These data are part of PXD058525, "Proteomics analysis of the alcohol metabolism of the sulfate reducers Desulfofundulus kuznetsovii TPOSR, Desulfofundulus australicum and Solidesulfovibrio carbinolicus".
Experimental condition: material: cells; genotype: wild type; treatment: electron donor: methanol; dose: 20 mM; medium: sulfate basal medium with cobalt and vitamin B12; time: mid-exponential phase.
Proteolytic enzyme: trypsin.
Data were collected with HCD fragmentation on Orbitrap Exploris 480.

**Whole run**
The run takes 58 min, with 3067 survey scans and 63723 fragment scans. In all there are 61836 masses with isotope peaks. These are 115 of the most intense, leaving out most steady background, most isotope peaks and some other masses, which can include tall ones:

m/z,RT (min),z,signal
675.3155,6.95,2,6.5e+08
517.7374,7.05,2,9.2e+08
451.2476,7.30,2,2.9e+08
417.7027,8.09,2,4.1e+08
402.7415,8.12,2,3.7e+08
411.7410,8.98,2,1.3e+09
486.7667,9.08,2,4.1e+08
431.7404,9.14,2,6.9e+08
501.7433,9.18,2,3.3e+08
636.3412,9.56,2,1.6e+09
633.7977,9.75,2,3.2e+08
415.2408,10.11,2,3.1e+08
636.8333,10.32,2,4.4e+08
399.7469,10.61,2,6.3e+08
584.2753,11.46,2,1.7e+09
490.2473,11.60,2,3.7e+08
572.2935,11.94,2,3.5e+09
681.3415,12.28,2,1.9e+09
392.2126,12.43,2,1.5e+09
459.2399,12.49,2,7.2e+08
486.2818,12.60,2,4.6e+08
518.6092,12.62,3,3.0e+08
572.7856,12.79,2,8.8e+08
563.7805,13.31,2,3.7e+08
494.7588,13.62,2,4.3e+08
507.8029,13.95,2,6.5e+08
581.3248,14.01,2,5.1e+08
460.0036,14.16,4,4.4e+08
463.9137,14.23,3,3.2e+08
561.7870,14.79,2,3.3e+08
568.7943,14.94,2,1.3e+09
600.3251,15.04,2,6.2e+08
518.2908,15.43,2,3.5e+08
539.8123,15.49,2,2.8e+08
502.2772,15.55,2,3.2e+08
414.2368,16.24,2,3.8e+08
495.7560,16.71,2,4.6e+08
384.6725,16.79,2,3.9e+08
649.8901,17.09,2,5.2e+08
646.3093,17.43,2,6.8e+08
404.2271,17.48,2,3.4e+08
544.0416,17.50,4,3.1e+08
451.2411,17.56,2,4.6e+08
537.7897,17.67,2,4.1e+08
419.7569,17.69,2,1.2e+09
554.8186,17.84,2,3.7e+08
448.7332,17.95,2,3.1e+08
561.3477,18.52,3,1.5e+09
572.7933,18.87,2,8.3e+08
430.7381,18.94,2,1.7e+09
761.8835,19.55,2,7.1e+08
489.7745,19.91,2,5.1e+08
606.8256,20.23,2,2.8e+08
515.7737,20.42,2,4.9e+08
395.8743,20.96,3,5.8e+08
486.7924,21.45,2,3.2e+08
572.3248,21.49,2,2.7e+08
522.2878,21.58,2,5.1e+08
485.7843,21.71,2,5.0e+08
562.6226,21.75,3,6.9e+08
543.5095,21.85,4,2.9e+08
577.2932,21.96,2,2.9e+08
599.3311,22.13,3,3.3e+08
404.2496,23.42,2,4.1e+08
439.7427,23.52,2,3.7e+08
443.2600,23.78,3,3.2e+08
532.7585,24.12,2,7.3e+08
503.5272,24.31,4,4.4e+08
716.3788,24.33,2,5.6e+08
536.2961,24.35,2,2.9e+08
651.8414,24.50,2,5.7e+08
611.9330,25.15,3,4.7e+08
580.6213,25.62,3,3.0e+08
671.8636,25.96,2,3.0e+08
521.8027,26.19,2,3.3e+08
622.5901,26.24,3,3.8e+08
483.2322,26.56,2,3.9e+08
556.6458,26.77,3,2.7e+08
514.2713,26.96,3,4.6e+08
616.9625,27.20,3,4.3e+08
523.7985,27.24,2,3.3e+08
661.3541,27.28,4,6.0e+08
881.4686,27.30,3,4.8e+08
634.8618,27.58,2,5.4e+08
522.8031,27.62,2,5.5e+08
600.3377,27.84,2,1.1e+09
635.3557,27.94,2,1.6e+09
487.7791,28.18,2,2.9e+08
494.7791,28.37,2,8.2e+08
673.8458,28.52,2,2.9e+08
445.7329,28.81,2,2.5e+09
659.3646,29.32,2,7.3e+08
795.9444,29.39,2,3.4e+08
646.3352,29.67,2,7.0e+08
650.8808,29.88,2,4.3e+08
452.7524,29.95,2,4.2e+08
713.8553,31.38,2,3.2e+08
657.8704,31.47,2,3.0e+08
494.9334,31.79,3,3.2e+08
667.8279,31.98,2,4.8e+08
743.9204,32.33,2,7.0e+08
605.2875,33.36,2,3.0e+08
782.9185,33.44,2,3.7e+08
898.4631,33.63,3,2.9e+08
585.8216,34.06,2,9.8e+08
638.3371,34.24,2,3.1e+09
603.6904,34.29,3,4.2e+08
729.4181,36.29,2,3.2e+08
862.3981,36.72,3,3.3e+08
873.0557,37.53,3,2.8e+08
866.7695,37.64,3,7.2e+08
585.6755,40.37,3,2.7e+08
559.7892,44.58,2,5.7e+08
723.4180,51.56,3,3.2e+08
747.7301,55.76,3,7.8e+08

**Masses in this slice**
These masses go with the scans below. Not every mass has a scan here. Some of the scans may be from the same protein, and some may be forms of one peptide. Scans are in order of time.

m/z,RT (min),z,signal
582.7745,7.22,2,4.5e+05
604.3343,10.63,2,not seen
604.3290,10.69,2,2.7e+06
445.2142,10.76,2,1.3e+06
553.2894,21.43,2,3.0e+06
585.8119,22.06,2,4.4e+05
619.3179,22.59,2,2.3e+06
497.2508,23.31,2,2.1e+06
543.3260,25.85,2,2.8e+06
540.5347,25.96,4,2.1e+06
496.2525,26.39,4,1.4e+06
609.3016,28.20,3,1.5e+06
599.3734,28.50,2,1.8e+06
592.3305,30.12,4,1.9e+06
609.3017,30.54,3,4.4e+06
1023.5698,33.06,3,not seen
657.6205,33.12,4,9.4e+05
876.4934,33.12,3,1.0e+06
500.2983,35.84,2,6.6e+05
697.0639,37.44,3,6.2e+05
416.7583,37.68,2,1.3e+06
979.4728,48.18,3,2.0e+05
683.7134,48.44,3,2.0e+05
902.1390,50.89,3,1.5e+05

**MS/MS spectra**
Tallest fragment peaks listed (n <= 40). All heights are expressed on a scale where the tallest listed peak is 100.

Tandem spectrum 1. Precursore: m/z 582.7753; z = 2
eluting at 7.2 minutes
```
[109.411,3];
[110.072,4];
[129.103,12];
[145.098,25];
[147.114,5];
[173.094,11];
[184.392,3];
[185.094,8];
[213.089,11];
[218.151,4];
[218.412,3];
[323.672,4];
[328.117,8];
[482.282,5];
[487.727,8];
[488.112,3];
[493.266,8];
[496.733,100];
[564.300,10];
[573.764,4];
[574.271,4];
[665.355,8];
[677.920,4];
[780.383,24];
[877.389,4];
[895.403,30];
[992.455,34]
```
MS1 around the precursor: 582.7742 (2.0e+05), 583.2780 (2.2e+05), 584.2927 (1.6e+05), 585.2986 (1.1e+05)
Interpretation: TAPDDTATSSAK (firm, 99%)
Fragment assignments: y10^2+ 496.733, y10 992.455, y9 895.403, a2 145.098, y8 780.383, y1-H2O 129.103, b2 173.094, int(PD) 213.089, y6 564.300, int(PD-CO) 185.094, y7 665.355, int(PDD) 328.117, y5 493.266, y10-H2O^2+ 487.727, y1 147.114, precursor-NH3^2+ 574.271, y9-H2O 877.389, y2 218.151, precursor-H2O^2+ 573.764

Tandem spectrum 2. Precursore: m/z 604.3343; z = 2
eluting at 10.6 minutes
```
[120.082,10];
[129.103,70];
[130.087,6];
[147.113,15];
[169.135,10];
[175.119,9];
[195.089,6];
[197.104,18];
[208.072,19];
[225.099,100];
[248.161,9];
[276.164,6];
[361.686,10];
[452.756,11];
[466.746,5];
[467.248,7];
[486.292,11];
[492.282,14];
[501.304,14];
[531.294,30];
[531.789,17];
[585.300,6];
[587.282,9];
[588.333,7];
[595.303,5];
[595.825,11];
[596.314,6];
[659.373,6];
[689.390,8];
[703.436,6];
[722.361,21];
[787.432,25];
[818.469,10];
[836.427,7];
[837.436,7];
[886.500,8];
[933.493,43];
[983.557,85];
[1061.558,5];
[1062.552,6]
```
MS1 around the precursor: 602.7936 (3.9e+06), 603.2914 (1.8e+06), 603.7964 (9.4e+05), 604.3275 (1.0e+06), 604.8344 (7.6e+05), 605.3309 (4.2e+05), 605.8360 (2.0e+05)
Interpretation: SHPVGAASPSGLK (good, 90%)
Fragment assignments: b2 225.099, y11 983.557, y1-H2O 129.103, y9 787.432, a2 197.104, y1 147.113, y11^2+ 492.282, y5 501.304, y10 886.500, y6 588.333, y7 659.373, y1-NH3 130.087

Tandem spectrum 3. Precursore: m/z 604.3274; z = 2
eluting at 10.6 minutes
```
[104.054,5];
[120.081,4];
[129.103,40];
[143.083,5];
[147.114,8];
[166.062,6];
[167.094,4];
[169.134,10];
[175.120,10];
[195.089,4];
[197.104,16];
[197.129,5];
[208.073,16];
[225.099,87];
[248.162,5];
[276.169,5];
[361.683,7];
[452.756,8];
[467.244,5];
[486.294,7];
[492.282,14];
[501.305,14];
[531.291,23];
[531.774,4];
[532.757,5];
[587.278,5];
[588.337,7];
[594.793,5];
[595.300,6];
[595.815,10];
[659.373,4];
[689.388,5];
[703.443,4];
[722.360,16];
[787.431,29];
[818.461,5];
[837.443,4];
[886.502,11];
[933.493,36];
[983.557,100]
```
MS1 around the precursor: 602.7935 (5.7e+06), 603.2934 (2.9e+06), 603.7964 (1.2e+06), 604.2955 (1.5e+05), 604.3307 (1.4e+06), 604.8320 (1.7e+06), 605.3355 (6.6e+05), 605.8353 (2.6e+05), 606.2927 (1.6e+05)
Same precursor as scan 2 and at about the same time. The peaks in common include that scan's y1, y5, y6, y7, y9, y10, y11 and y11^2+.
Interpretation: SHPVGAASPSGLK (firm, 99%)
Fragment assignments: y11 983.557, b2 225.099, y1-H2O 129.103, y9 787.431, a2 197.104, y5 501.305, y11^2+ 492.282, y10 886.502, precursor-NH3^2+ 595.815, int(PV-CO) 169.134, y1 147.114, y6 588.337, int(AA) 143.083, int(PV) 197.129, y7 659.373

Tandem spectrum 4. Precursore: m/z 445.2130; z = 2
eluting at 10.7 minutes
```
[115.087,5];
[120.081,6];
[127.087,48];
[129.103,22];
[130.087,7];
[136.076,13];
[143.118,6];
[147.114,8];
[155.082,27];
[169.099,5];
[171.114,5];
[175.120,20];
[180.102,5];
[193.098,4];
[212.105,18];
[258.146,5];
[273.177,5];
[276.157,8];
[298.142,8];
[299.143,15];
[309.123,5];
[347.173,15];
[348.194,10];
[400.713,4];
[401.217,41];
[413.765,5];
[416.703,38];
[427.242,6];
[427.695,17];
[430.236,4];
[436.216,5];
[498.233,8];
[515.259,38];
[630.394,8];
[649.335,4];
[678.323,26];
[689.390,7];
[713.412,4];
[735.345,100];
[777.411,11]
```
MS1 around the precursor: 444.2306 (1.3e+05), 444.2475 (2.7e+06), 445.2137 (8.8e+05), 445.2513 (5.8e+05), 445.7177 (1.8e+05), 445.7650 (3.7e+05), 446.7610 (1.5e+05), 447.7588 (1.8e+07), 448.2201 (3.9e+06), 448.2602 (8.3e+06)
Interpretation: GPGYNPER (firm, 99%)
Fragment assignments: y6 735.345, a2 127.087, y3 401.217, y4 515.259, y7^2+ 416.703, b2 155.082, y5 678.323, y1 175.120, b3 212.105, immonium Y 136.076, y4-NH3 498.233

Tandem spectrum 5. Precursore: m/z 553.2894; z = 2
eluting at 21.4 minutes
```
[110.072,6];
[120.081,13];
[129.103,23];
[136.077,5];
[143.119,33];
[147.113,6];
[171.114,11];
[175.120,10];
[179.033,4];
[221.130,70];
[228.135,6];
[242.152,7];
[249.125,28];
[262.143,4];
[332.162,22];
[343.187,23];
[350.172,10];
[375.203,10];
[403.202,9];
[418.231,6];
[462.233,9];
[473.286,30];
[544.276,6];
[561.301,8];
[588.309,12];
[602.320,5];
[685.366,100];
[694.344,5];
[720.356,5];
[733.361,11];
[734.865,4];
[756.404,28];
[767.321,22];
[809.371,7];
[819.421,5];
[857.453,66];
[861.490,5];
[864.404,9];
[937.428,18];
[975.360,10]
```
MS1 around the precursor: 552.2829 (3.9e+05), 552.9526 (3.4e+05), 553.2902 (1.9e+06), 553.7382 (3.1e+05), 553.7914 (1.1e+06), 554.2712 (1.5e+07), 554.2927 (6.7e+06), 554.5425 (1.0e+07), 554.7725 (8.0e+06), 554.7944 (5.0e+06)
Interpretation: TFTAPDGGALR (firm, 99%)
Fragment assignments: y7 685.366, a2 221.130, y9 857.453, y5 473.286, b2 249.125, y8 756.404, y7^2+ 343.187, b3-H2O 332.162, immonium F 120.081, y6 588.309, b3 350.172, y1 175.120, b4-H2O 403.202, int(GAL) 242.152

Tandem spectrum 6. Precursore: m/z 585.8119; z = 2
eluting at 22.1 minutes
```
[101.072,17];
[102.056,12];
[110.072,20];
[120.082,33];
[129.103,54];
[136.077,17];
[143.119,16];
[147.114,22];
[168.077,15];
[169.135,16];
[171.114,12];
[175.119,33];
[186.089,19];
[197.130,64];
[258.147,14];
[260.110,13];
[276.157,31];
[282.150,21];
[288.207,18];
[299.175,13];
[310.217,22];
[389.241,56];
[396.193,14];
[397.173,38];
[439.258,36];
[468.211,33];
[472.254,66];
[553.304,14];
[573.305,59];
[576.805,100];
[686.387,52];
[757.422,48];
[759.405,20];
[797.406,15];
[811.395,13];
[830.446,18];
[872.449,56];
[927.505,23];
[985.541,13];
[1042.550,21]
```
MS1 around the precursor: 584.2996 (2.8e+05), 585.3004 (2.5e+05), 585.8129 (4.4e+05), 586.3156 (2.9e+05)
Interpretation: QGLDALTPAER (firm, 99%)
Fragment assignments: precursor-H2O^2+ 576.805, y4 472.254, y5 573.305, y8 872.449, y6 686.387, y7 757.422, b4-NH3 397.173, b5-NH3 468.211, y1 175.119, y10 1042.550, b3-NH3 282.150, b2 186.089, a1 101.072, int(GL-CO) 143.119, b2-H2O 168.077, b4-H2O 396.193, y9 985.541, b3 299.175, int(GL) 171.114, immonium E 102.056

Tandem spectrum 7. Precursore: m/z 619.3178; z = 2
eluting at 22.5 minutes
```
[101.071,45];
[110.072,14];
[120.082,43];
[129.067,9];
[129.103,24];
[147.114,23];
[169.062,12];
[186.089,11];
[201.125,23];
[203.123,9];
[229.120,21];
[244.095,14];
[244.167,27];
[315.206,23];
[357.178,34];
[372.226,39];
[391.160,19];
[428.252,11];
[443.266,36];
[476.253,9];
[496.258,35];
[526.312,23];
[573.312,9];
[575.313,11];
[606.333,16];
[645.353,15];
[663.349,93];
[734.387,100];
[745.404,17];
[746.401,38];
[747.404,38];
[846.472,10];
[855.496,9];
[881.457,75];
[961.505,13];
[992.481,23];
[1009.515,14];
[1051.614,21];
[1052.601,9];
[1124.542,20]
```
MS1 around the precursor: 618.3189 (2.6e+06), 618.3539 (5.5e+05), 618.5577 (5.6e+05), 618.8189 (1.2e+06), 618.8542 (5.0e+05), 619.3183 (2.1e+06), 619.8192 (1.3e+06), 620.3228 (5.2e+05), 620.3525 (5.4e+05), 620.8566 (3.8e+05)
Interpretation: LDQFAGYAGPAK (firm, 99%)
Fragment assignments: y8 734.387, y7 663.349, y9 881.457, immonium Q 101.071, immonium F 120.082, y4 372.226, y5 443.266, b3 357.178, y1-H2O 129.103, y10-NH3 992.481, y3 315.206, a2 201.125, y1 147.114, b2 229.120, y11 1124.542, y6 606.333, int(DQ) 244.095, y10 1009.515, int(AG) 129.067

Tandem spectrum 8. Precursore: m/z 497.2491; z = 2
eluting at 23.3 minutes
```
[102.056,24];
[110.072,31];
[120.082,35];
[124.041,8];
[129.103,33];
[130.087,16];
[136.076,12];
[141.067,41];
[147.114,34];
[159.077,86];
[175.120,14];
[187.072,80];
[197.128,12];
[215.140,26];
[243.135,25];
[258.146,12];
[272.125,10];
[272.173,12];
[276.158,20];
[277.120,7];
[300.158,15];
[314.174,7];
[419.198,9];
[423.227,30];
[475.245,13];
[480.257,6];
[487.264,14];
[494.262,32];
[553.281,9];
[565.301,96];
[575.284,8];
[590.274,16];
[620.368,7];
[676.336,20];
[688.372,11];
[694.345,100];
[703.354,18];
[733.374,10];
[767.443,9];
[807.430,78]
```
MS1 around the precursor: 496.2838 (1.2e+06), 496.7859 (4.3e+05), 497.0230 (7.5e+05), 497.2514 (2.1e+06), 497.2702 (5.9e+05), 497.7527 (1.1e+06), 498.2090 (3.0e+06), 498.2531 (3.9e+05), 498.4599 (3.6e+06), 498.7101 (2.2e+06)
Interpretation: GELEAAFEK (firm, 99%)
Fragment assignments: y6 694.345, y5 565.301, a2 159.077, b2 187.072, y7 807.430, immonium F 120.082, y1 147.114, y1-H2O 129.103, y4 494.262, y3 423.227, int(EL-CO) 215.140, int(EL) 243.135, immonium E 102.056, y6-H2O 676.336, y2 276.158, y1-NH3 130.087, b3 300.158, y2-H2O 258.146, int(EAA) 272.125, int(EAAF) 419.198, int(FE) 277.120, int(LEA) 314.174
Likely interfering peptide: KAYPDLVIDYHR [z=3] - y1 175.120, y3 475.245, b5 575.284, y4 590.274, b6 688.372, y5 703.354

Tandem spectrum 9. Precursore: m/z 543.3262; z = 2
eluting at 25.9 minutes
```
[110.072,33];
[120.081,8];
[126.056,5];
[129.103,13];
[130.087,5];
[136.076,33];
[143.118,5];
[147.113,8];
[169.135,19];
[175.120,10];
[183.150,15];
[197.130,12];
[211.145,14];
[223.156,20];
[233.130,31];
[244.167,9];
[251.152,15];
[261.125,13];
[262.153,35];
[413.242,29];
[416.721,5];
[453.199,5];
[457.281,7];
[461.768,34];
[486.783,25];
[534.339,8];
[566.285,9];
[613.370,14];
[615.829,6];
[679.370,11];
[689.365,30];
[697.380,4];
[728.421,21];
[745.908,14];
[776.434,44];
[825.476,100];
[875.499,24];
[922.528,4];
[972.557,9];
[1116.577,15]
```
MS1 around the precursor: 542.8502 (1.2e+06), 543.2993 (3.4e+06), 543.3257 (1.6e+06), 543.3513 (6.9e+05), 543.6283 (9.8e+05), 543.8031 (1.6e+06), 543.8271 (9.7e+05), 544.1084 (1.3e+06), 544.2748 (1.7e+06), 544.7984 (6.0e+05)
Interpretation: LPVYALNAPK (firm, 99%)
Fragment assignments: y7 776.434, immonium Y 136.076, y9^2+ 486.783, y8 875.499, a2 183.150, y6 613.370, b2 211.145, y1-H2O 129.103, y2 244.167, y9 972.557, y1 147.113, y1-NH3 130.087

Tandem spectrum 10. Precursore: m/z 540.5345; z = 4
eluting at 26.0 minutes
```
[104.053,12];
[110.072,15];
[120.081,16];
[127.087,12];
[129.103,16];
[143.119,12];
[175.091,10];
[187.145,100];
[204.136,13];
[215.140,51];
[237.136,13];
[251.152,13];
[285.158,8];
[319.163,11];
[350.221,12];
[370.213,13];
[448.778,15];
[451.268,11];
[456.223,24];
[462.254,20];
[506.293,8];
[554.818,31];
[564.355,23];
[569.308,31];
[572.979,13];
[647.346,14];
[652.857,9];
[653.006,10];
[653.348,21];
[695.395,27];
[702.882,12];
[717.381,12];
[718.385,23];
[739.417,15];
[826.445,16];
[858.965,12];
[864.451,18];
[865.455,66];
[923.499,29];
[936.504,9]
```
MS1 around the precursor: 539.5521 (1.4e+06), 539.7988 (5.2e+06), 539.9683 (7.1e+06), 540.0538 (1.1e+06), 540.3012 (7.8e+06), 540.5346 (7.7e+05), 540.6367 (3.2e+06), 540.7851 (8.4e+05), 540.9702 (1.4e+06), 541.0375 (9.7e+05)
Interpretation: AMANDKTFTAPDGGALRLPGR (tentative, 60%)
Fragment assignments: y11^2+ 554.818, immonium F 120.081, y9^2+ 448.778, y11^3+ 370.213, immonium M 104.053, a2 175.091, y19^3+ 653.006, y10^2+ 506.293
Likely interfering peptide: TIVHLMPSGILHDGK [z=3] - y2 204.136, b2 215.140, y3 319.163, b4 451.268, y4 456.223, b5 564.355, y5 569.308, b6 695.395, y7 739.417, y8 826.445, y9 923.499, b9 936.504

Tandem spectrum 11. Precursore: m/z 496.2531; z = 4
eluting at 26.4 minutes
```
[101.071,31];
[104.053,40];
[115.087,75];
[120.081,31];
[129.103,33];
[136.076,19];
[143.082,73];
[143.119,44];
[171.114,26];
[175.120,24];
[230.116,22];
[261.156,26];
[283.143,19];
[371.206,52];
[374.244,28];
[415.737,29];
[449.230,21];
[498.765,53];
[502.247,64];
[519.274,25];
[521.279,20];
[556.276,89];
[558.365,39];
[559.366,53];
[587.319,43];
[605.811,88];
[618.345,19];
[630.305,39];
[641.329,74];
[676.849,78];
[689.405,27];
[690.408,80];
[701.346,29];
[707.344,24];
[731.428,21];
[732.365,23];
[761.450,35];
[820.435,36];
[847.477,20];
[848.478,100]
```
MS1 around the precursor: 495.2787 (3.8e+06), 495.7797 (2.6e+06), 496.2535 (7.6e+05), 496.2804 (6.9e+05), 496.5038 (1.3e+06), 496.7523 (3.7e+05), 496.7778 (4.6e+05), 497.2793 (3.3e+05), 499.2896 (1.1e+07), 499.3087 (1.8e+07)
Interpretation: RDVMQAAVDVWHNERR (firm, 99%)
Fragment assignments: y8^2+ 556.276, y9^2+ 605.811, y11^2+ 676.849, y10^2+ 641.329, b4 502.247, y7^2+ 498.765, b3 371.206, int(AV-CO) 143.119, immonium M 104.053, b5 630.305, immonium Q 101.071, b6 701.346, int(AV) 171.114, y1 175.120, y12-NH3^2+ 732.365, y6^2+ 449.230
Likely interfering peptide: AASAMAILGGK [z=2] - b2 143.082, b3 230.116, y3 261.156, y4 374.244, y6 558.365, y7 689.405, y9 847.477

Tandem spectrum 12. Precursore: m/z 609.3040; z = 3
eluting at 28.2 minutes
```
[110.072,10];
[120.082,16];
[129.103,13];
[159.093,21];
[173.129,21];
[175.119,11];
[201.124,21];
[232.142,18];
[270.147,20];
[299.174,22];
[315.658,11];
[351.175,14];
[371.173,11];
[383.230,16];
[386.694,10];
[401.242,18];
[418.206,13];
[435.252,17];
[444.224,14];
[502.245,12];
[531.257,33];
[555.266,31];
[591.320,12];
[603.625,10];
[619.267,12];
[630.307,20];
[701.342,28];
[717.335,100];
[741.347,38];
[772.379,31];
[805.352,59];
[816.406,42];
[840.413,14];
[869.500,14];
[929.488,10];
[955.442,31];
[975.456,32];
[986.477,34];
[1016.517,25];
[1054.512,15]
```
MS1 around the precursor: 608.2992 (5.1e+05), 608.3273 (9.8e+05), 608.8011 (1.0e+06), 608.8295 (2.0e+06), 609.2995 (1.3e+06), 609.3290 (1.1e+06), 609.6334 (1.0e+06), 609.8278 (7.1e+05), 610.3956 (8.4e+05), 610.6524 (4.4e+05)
Against scan 11, this peptide measures about 156.09 Da lighter. Shared peaks include scan 11's b4, b5, b6 and y1. Shifted by that mass, divided by the ion's charge: that scan's y6^2+ to 371.173 (y5^2+ here).
Interpretation: RDVMQAAVDVWHNER (firm, 99%)
Fragment assignments: y5 741.347, b9 986.477, y7 955.442, b7 772.379, y4 555.266, b6 701.342, immonium W 159.093, b5 630.307, y8 1054.512, y6 840.413, b6^2+ 351.175, y3 418.206, b4 502.245, b5^2+ 315.658, y1 175.119, y5^2+ 371.173, b7^2+ 386.694, precursor-NH3^3+ 603.625, immonium H 110.072
Likely interfering peptide: VTSLVWSPDGR [z=2] - b2 201.124, y2 232.142, b4 401.242, y4 444.224, y5 531.257, y6 717.335, y7 816.406, y8 929.488, y9 1016.517

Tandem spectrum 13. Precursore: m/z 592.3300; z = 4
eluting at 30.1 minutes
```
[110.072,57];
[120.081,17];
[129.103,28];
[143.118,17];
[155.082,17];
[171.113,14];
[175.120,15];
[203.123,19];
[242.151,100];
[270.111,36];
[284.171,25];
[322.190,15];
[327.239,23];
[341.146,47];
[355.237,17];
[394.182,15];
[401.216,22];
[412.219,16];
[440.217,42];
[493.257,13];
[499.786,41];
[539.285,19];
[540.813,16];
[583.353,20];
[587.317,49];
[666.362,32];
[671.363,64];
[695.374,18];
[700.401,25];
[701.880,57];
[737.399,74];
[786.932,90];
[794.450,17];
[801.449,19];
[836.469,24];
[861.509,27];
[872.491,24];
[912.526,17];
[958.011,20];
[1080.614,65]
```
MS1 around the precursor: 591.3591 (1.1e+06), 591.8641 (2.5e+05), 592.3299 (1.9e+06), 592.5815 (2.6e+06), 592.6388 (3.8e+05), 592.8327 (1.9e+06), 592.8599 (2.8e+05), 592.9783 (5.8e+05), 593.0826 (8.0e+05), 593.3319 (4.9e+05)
Interpretation: AGLLPGDAVVAAGGHPADTLSVLHK (firm, 99%)
Fragment assignments: b3 242.151, y16^2+ 786.932, y15^2+ 737.399, y10 1080.614, y21^3+ 671.363, y14^2+ 701.880, immonium H 110.072, int(PGDA) 341.146, int(PGDAV) 440.217, int(PGD) 270.111, y13^2+ 666.362, y1-H2O 129.103, y2 284.171, y17^2+ 836.469, a4 327.239, y20^2+ 958.011, y5 583.353, int(PGDAVV) 539.285, b8 695.374, int(PG) 155.082, b4 355.237, int(GL-CO) 143.118, b9 794.450, y8 912.526, y10^2+ 540.813, int(GL) 171.113

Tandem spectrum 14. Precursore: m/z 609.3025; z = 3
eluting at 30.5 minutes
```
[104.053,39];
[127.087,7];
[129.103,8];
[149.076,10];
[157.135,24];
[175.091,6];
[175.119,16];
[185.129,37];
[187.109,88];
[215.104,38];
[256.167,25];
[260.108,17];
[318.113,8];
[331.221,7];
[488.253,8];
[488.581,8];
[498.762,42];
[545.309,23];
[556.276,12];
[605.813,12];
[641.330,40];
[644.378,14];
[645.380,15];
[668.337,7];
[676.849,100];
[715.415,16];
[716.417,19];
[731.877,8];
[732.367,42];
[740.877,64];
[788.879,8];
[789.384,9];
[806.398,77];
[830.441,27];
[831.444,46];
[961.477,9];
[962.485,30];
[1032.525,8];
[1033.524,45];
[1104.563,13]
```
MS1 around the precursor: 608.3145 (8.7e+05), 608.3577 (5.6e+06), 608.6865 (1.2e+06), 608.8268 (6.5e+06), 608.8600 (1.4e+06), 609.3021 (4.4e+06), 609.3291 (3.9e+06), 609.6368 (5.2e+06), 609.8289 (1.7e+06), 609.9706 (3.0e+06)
Relative to scan 11, the neutral mass is about 156.10 Da lighter. Recurring here: scan 11's y1, y7^2+, y8^2+, y9^2+, y10^2+ and y11^2+. Shifted by that mass: that scan's b3 to 215.104 (b2 here).
Interpretation: DVMQAAVDVWHNERR (firm, 99%)
Fragment assignments: y11^2+ 676.849, a2 187.109, y13^2+ 806.398, y12^2+ 740.877, y12-NH3^2+ 732.367, y7^2+ 498.762, y10^2+ 641.330, immonium M 104.053, b2 215.104, int(MQ) 260.108, y1 175.119, y8^2+ 556.276, y9^2+ 605.813, y12-H2O^2+ 731.877, y11-NH3^2+ 668.337, y2 331.221
Likely interfering peptide: LAAMDAVAEAVR [z=2] - b2 185.129, b3 256.167, y5 545.309, y6 644.378, y7 715.415, y8 830.441, y9 961.477, y10 1032.525

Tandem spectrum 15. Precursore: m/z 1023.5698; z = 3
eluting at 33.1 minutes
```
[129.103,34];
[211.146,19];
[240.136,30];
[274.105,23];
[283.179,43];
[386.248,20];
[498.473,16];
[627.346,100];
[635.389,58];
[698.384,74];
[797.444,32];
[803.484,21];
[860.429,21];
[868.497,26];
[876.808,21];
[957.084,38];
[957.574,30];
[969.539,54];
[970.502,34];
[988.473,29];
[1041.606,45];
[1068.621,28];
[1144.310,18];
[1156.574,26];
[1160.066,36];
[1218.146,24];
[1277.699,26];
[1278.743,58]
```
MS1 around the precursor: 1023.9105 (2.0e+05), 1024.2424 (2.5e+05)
Interpretation: LGMTLTQDQPAPGKPAALPLVTAVAPGSPAAK (good, 90%)
Fragment assignments: y7 627.346, y8 698.384, y14 1278.743, y11 969.539, int(PGK) 283.179, y1-H2O 129.103, y9 797.444, int(PAA) 240.136, b9 988.473, y12 1068.621, b11 1156.574, y10 868.497, y26-NH3^2+ 1218.146, b8 860.429, int(LP) 211.146

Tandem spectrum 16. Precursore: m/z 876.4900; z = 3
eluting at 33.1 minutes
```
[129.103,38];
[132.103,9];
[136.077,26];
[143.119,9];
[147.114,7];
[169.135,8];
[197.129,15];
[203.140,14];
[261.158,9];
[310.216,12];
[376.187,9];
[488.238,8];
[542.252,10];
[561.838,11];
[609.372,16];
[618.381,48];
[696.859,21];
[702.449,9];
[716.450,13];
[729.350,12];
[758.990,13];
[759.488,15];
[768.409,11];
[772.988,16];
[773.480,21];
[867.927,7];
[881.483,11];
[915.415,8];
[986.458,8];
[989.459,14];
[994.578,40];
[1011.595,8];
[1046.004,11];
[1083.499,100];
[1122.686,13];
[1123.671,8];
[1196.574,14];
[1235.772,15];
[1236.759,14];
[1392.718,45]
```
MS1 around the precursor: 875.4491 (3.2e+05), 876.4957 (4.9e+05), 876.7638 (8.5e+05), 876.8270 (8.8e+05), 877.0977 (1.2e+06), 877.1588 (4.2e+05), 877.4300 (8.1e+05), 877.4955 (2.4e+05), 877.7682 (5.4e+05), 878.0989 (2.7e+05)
Interpretation: TPANRLDLLKLPVLPAGEGPSPEDK (firm, 99%)
Fragment assignments: y11 1083.499, b11^2+ 618.381, y14 1392.718, b9 994.578, y1-H2O 129.103, y14^2+ 696.859, b11-H2O^2+ 609.372, b14^2+ 772.988, b11 1235.772, int(PV) 197.129, y12 1196.574, b13^2+ 716.450, b10 1122.686, int(LPV) 310.216, y7 729.350, b8 881.483, b10^2+ 561.838, b7 768.409, y11^2+ 542.252, b7-NH3^2+ 376.187, y10 986.458, y4 488.238, y9 915.415, int(PV-CO) 169.135, y1 147.114

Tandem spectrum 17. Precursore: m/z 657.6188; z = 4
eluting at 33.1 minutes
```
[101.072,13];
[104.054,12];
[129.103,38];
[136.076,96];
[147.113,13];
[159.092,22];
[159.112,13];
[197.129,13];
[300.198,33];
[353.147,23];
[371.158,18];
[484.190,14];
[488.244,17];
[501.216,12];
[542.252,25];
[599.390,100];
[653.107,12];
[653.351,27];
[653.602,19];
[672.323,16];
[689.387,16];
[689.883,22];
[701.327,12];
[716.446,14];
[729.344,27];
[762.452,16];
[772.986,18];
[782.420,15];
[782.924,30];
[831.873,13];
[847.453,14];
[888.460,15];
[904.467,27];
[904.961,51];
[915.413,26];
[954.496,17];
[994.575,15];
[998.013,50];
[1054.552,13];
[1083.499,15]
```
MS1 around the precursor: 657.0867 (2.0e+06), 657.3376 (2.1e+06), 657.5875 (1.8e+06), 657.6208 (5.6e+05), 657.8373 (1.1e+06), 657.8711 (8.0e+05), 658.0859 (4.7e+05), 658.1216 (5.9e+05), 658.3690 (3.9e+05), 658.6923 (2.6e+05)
The same neutral mass as scan 16, at another charge and at about the same time. Recurring here: that scan's b13^2+, b14^2+, y1, y4, y7, y9, y11 and y11^2+.
Interpretation: TPANRLDLLKLPVLPAGEGPSPEDK (good, 90%)
Fragment assignments: y1-H2O 129.103, precursor-NH3^4+ 653.351, y7 729.344, y9 915.413, y11^2+ 542.252, precursor-NH3^4+ 13C 653.602, b14^2+ 772.986, int(EGPS) 371.158, y4 488.244, y6 672.323, b9 994.575, y11 1083.499, b13^2+ 716.446, y1 147.113, precursor-H2O^4+ 653.107

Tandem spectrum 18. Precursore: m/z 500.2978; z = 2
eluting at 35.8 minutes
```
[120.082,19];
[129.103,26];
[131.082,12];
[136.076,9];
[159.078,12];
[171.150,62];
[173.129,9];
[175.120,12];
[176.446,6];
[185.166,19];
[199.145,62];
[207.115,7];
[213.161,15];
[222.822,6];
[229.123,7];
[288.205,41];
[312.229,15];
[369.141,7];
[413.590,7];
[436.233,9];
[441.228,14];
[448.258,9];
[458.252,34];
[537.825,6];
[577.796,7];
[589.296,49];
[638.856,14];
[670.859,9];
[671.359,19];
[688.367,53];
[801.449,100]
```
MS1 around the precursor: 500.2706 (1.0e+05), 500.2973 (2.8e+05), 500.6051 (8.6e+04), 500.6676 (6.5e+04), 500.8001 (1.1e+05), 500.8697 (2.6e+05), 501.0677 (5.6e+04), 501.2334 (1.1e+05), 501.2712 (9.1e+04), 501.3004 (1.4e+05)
Interpretation: VVLVMPWR (firm, 99%)
Fragment assignments: y6 801.449, a2 171.150, b2 199.145, y5 688.367, y4 589.296, y3 458.252, int(VL-CO) 185.166, b3 312.229, int(VL) 213.161, y3-NH3 441.228, y1 175.120

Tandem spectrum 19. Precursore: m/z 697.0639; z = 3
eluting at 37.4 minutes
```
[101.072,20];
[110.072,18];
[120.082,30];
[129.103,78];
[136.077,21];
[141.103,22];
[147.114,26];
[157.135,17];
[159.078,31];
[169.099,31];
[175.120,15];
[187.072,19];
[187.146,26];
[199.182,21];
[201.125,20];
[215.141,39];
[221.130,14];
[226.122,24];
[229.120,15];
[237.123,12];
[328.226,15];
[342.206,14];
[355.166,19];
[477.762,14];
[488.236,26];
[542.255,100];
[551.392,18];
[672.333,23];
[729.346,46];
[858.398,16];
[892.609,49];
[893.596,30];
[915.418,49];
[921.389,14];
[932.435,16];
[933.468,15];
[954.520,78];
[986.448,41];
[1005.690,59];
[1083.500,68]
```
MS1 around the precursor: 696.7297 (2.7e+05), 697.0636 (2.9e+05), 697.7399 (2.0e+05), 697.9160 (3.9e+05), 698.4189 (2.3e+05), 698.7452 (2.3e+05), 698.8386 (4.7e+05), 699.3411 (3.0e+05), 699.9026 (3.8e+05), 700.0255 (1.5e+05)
Interpretation: LDLLKLPVLPAGEGPSPEDK as its M+1 isotope (firm, 99%)
Fragment assignments: y11^2+ 542.255, y1-H2O 129.103, y11 1083.500, b9 1005.690, b8 892.609, y9 915.418, y7 729.346, y10 986.448, int(GE-CO) 159.078, int(PA) 169.099, y1 147.114, y4 488.236, int(PAG) 226.122, y6 672.333, int(PA-CO) 141.103, a2 201.125, int(PAGE) 355.166, int(GE) 187.072, y8 858.398, b2 229.120, b3 342.206

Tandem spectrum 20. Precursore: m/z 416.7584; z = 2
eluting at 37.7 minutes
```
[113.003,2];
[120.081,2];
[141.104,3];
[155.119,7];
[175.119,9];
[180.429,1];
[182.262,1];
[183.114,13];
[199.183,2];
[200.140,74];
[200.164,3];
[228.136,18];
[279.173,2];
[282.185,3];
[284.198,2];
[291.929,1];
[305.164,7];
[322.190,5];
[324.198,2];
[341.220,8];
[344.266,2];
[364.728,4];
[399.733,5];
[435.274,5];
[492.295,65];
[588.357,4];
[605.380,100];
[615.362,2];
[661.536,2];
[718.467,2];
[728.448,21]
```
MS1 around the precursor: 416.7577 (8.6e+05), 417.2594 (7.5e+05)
Interpretation: NLLGLFR (firm, 99%)
Fragment assignments: y5 605.380, a2 200.140, y4 492.295, b2 228.136, y1 175.119, b3 341.220, y2-NH3 305.164, y3 435.274, y2 322.190, y5-NH3 588.357, y6 718.467, immonium F 120.081, int(LLG) 284.198

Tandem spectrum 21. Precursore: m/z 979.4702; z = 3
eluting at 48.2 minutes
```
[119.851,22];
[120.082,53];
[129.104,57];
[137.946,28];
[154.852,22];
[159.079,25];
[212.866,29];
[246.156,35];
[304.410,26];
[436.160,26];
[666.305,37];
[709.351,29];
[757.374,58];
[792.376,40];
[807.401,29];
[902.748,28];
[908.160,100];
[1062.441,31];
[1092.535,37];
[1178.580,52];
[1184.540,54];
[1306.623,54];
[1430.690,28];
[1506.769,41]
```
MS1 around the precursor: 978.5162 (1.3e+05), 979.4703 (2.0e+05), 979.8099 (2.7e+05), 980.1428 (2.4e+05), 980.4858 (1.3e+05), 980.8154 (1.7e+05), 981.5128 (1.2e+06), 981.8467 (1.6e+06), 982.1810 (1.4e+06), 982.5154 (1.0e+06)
Interpretation: DAAPARDPFENFVTVQSLWDTQMAAR (good, 90%)
Fragment assignments: b14-H2O^2+ 757.374, b11 1184.540, y11 1306.623, immonium F 120.082, y10 1178.580, y13 1506.769, y7 792.376, b12^2+ 666.305, y2 246.156, b15-NH3^2+ 807.401, b13 1430.690, a2 159.079

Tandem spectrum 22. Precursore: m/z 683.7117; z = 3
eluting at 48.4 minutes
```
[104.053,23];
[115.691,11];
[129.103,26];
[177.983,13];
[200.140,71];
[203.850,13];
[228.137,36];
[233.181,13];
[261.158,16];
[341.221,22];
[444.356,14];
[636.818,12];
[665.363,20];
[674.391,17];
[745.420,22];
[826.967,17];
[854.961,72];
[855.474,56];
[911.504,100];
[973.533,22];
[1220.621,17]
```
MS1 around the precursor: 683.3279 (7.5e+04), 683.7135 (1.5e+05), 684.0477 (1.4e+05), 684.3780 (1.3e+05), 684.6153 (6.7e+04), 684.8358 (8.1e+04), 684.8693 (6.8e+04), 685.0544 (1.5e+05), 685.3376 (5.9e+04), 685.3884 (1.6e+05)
Interpretation: NLLGLFRGELEAAFEKGGK (tentative, 60%)
Fragment assignments: y17^2+ 911.504, y16^2+ 854.961, a2 200.140, b2 228.137, y1-H2O 129.103, b3 341.221, y6 665.363, y3 261.158

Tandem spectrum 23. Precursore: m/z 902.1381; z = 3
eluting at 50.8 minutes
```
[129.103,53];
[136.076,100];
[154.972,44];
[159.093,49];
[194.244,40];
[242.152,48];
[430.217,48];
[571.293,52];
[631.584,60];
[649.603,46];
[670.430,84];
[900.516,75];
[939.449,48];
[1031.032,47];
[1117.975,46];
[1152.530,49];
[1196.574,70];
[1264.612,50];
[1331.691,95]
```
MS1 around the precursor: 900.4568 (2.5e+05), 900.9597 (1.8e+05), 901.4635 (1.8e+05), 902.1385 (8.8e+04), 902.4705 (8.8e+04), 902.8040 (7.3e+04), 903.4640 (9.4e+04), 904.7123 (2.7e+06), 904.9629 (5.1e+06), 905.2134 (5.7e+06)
Interpretation: AAWELIFEGINQPNGYTEPILTAR as its M+1 isotope (tentative, 60%)
Fragment assignments: immonium Y 136.076, y12 1331.691, y6 670.430, y8 900.516, b5 571.293, immonium W 159.093

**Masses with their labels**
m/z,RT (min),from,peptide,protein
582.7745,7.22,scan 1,TAPDDTATSSAK,Iron-regulated protein (A0A4P6HIW5)
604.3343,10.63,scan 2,SHPVGAASPSGLK,glcB
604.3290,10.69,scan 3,SHPVGAASPSGLK,glcB
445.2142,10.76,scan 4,GPGYNPER,glcB
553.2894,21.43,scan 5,TFTAPDGGALR,glcB
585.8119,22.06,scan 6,QGLDALTPAER,Iron-regulated protein (A0A4P6HIW5)
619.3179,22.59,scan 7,LDQFAGYAGPAK,glcB
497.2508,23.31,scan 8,GELEAAFEK,glcB
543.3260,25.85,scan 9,LPVYALNAPK,Iron-regulated protein (A0A4P6HIW5)
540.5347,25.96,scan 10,AMANDKTFTAPDGGALRLPGR (uncertain),"glcB, if the peptide is right"
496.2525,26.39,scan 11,RDVMQAAVDVWHNERR,glcB
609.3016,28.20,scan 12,RDVMQAAVDVWHNER,glcB
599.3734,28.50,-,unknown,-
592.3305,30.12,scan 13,AGLLPGDAVVAAGGHPADTLSVLHK,Iron-regulated protein (A0A4P6HIW5)
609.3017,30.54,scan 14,DVMQAAVDVWHNERR,glcB
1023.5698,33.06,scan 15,LGMTLTQDQPAPGKPAALPLVTAVAPGSPAAK,Iron-regulated protein (A0A4P6HIW5)
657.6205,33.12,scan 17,TPANRLDLLKLPVLPAGEGPSPEDK,glcB
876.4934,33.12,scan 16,TPANRLDLLKLPVLPAGEGPSPEDK,glcB
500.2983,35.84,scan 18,VVLVMPWR,Iron-regulated protein (A0A4P6HIW5)
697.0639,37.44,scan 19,LDLLKLPVLPAGEGPSPEDK as its M+1 isotope,glcB
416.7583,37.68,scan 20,NLLGLFR,glcB
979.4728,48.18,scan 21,DAAPARDPFENFVTVQSLWDTQMAAR,Iron-regulated protein (A0A4P6HIW5)
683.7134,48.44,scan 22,NLLGLFRGELEAAFEKGGK (uncertain),"glcB, if the peptide is right"
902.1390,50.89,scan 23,AAWELIFEGINQPNGYTEPILTAR as its M+1 isotope (uncertain),"glcB, if the peptide is right"

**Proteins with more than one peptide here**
- Scans 1, 6, 9, 13, 15, 18 and 21: 7 peptides of Iron-regulated protein (C3Y92_07675, A0A4P6HIW5, Solidesulfovibrio carbinolicus). These scans cover residues 163-172, 181-191, 271-282, 293-318, 358-365 and 389-445 of its 480 residues.
- Scans 2, 3, 4, 5, 7, 8, 11, 12, 14, 16, 17, 19 and 20: 11 peptides of Malate synthase G (glcB, A0A4P6HMY8, Solidesulfovibrio carbinolicus). These scans cover residues 57-72, 157-164, 215-226, 247-259, 291-306, 320-330 and 569-593 of its 724 residues. Scans 10, 22 and 23 may belong here too.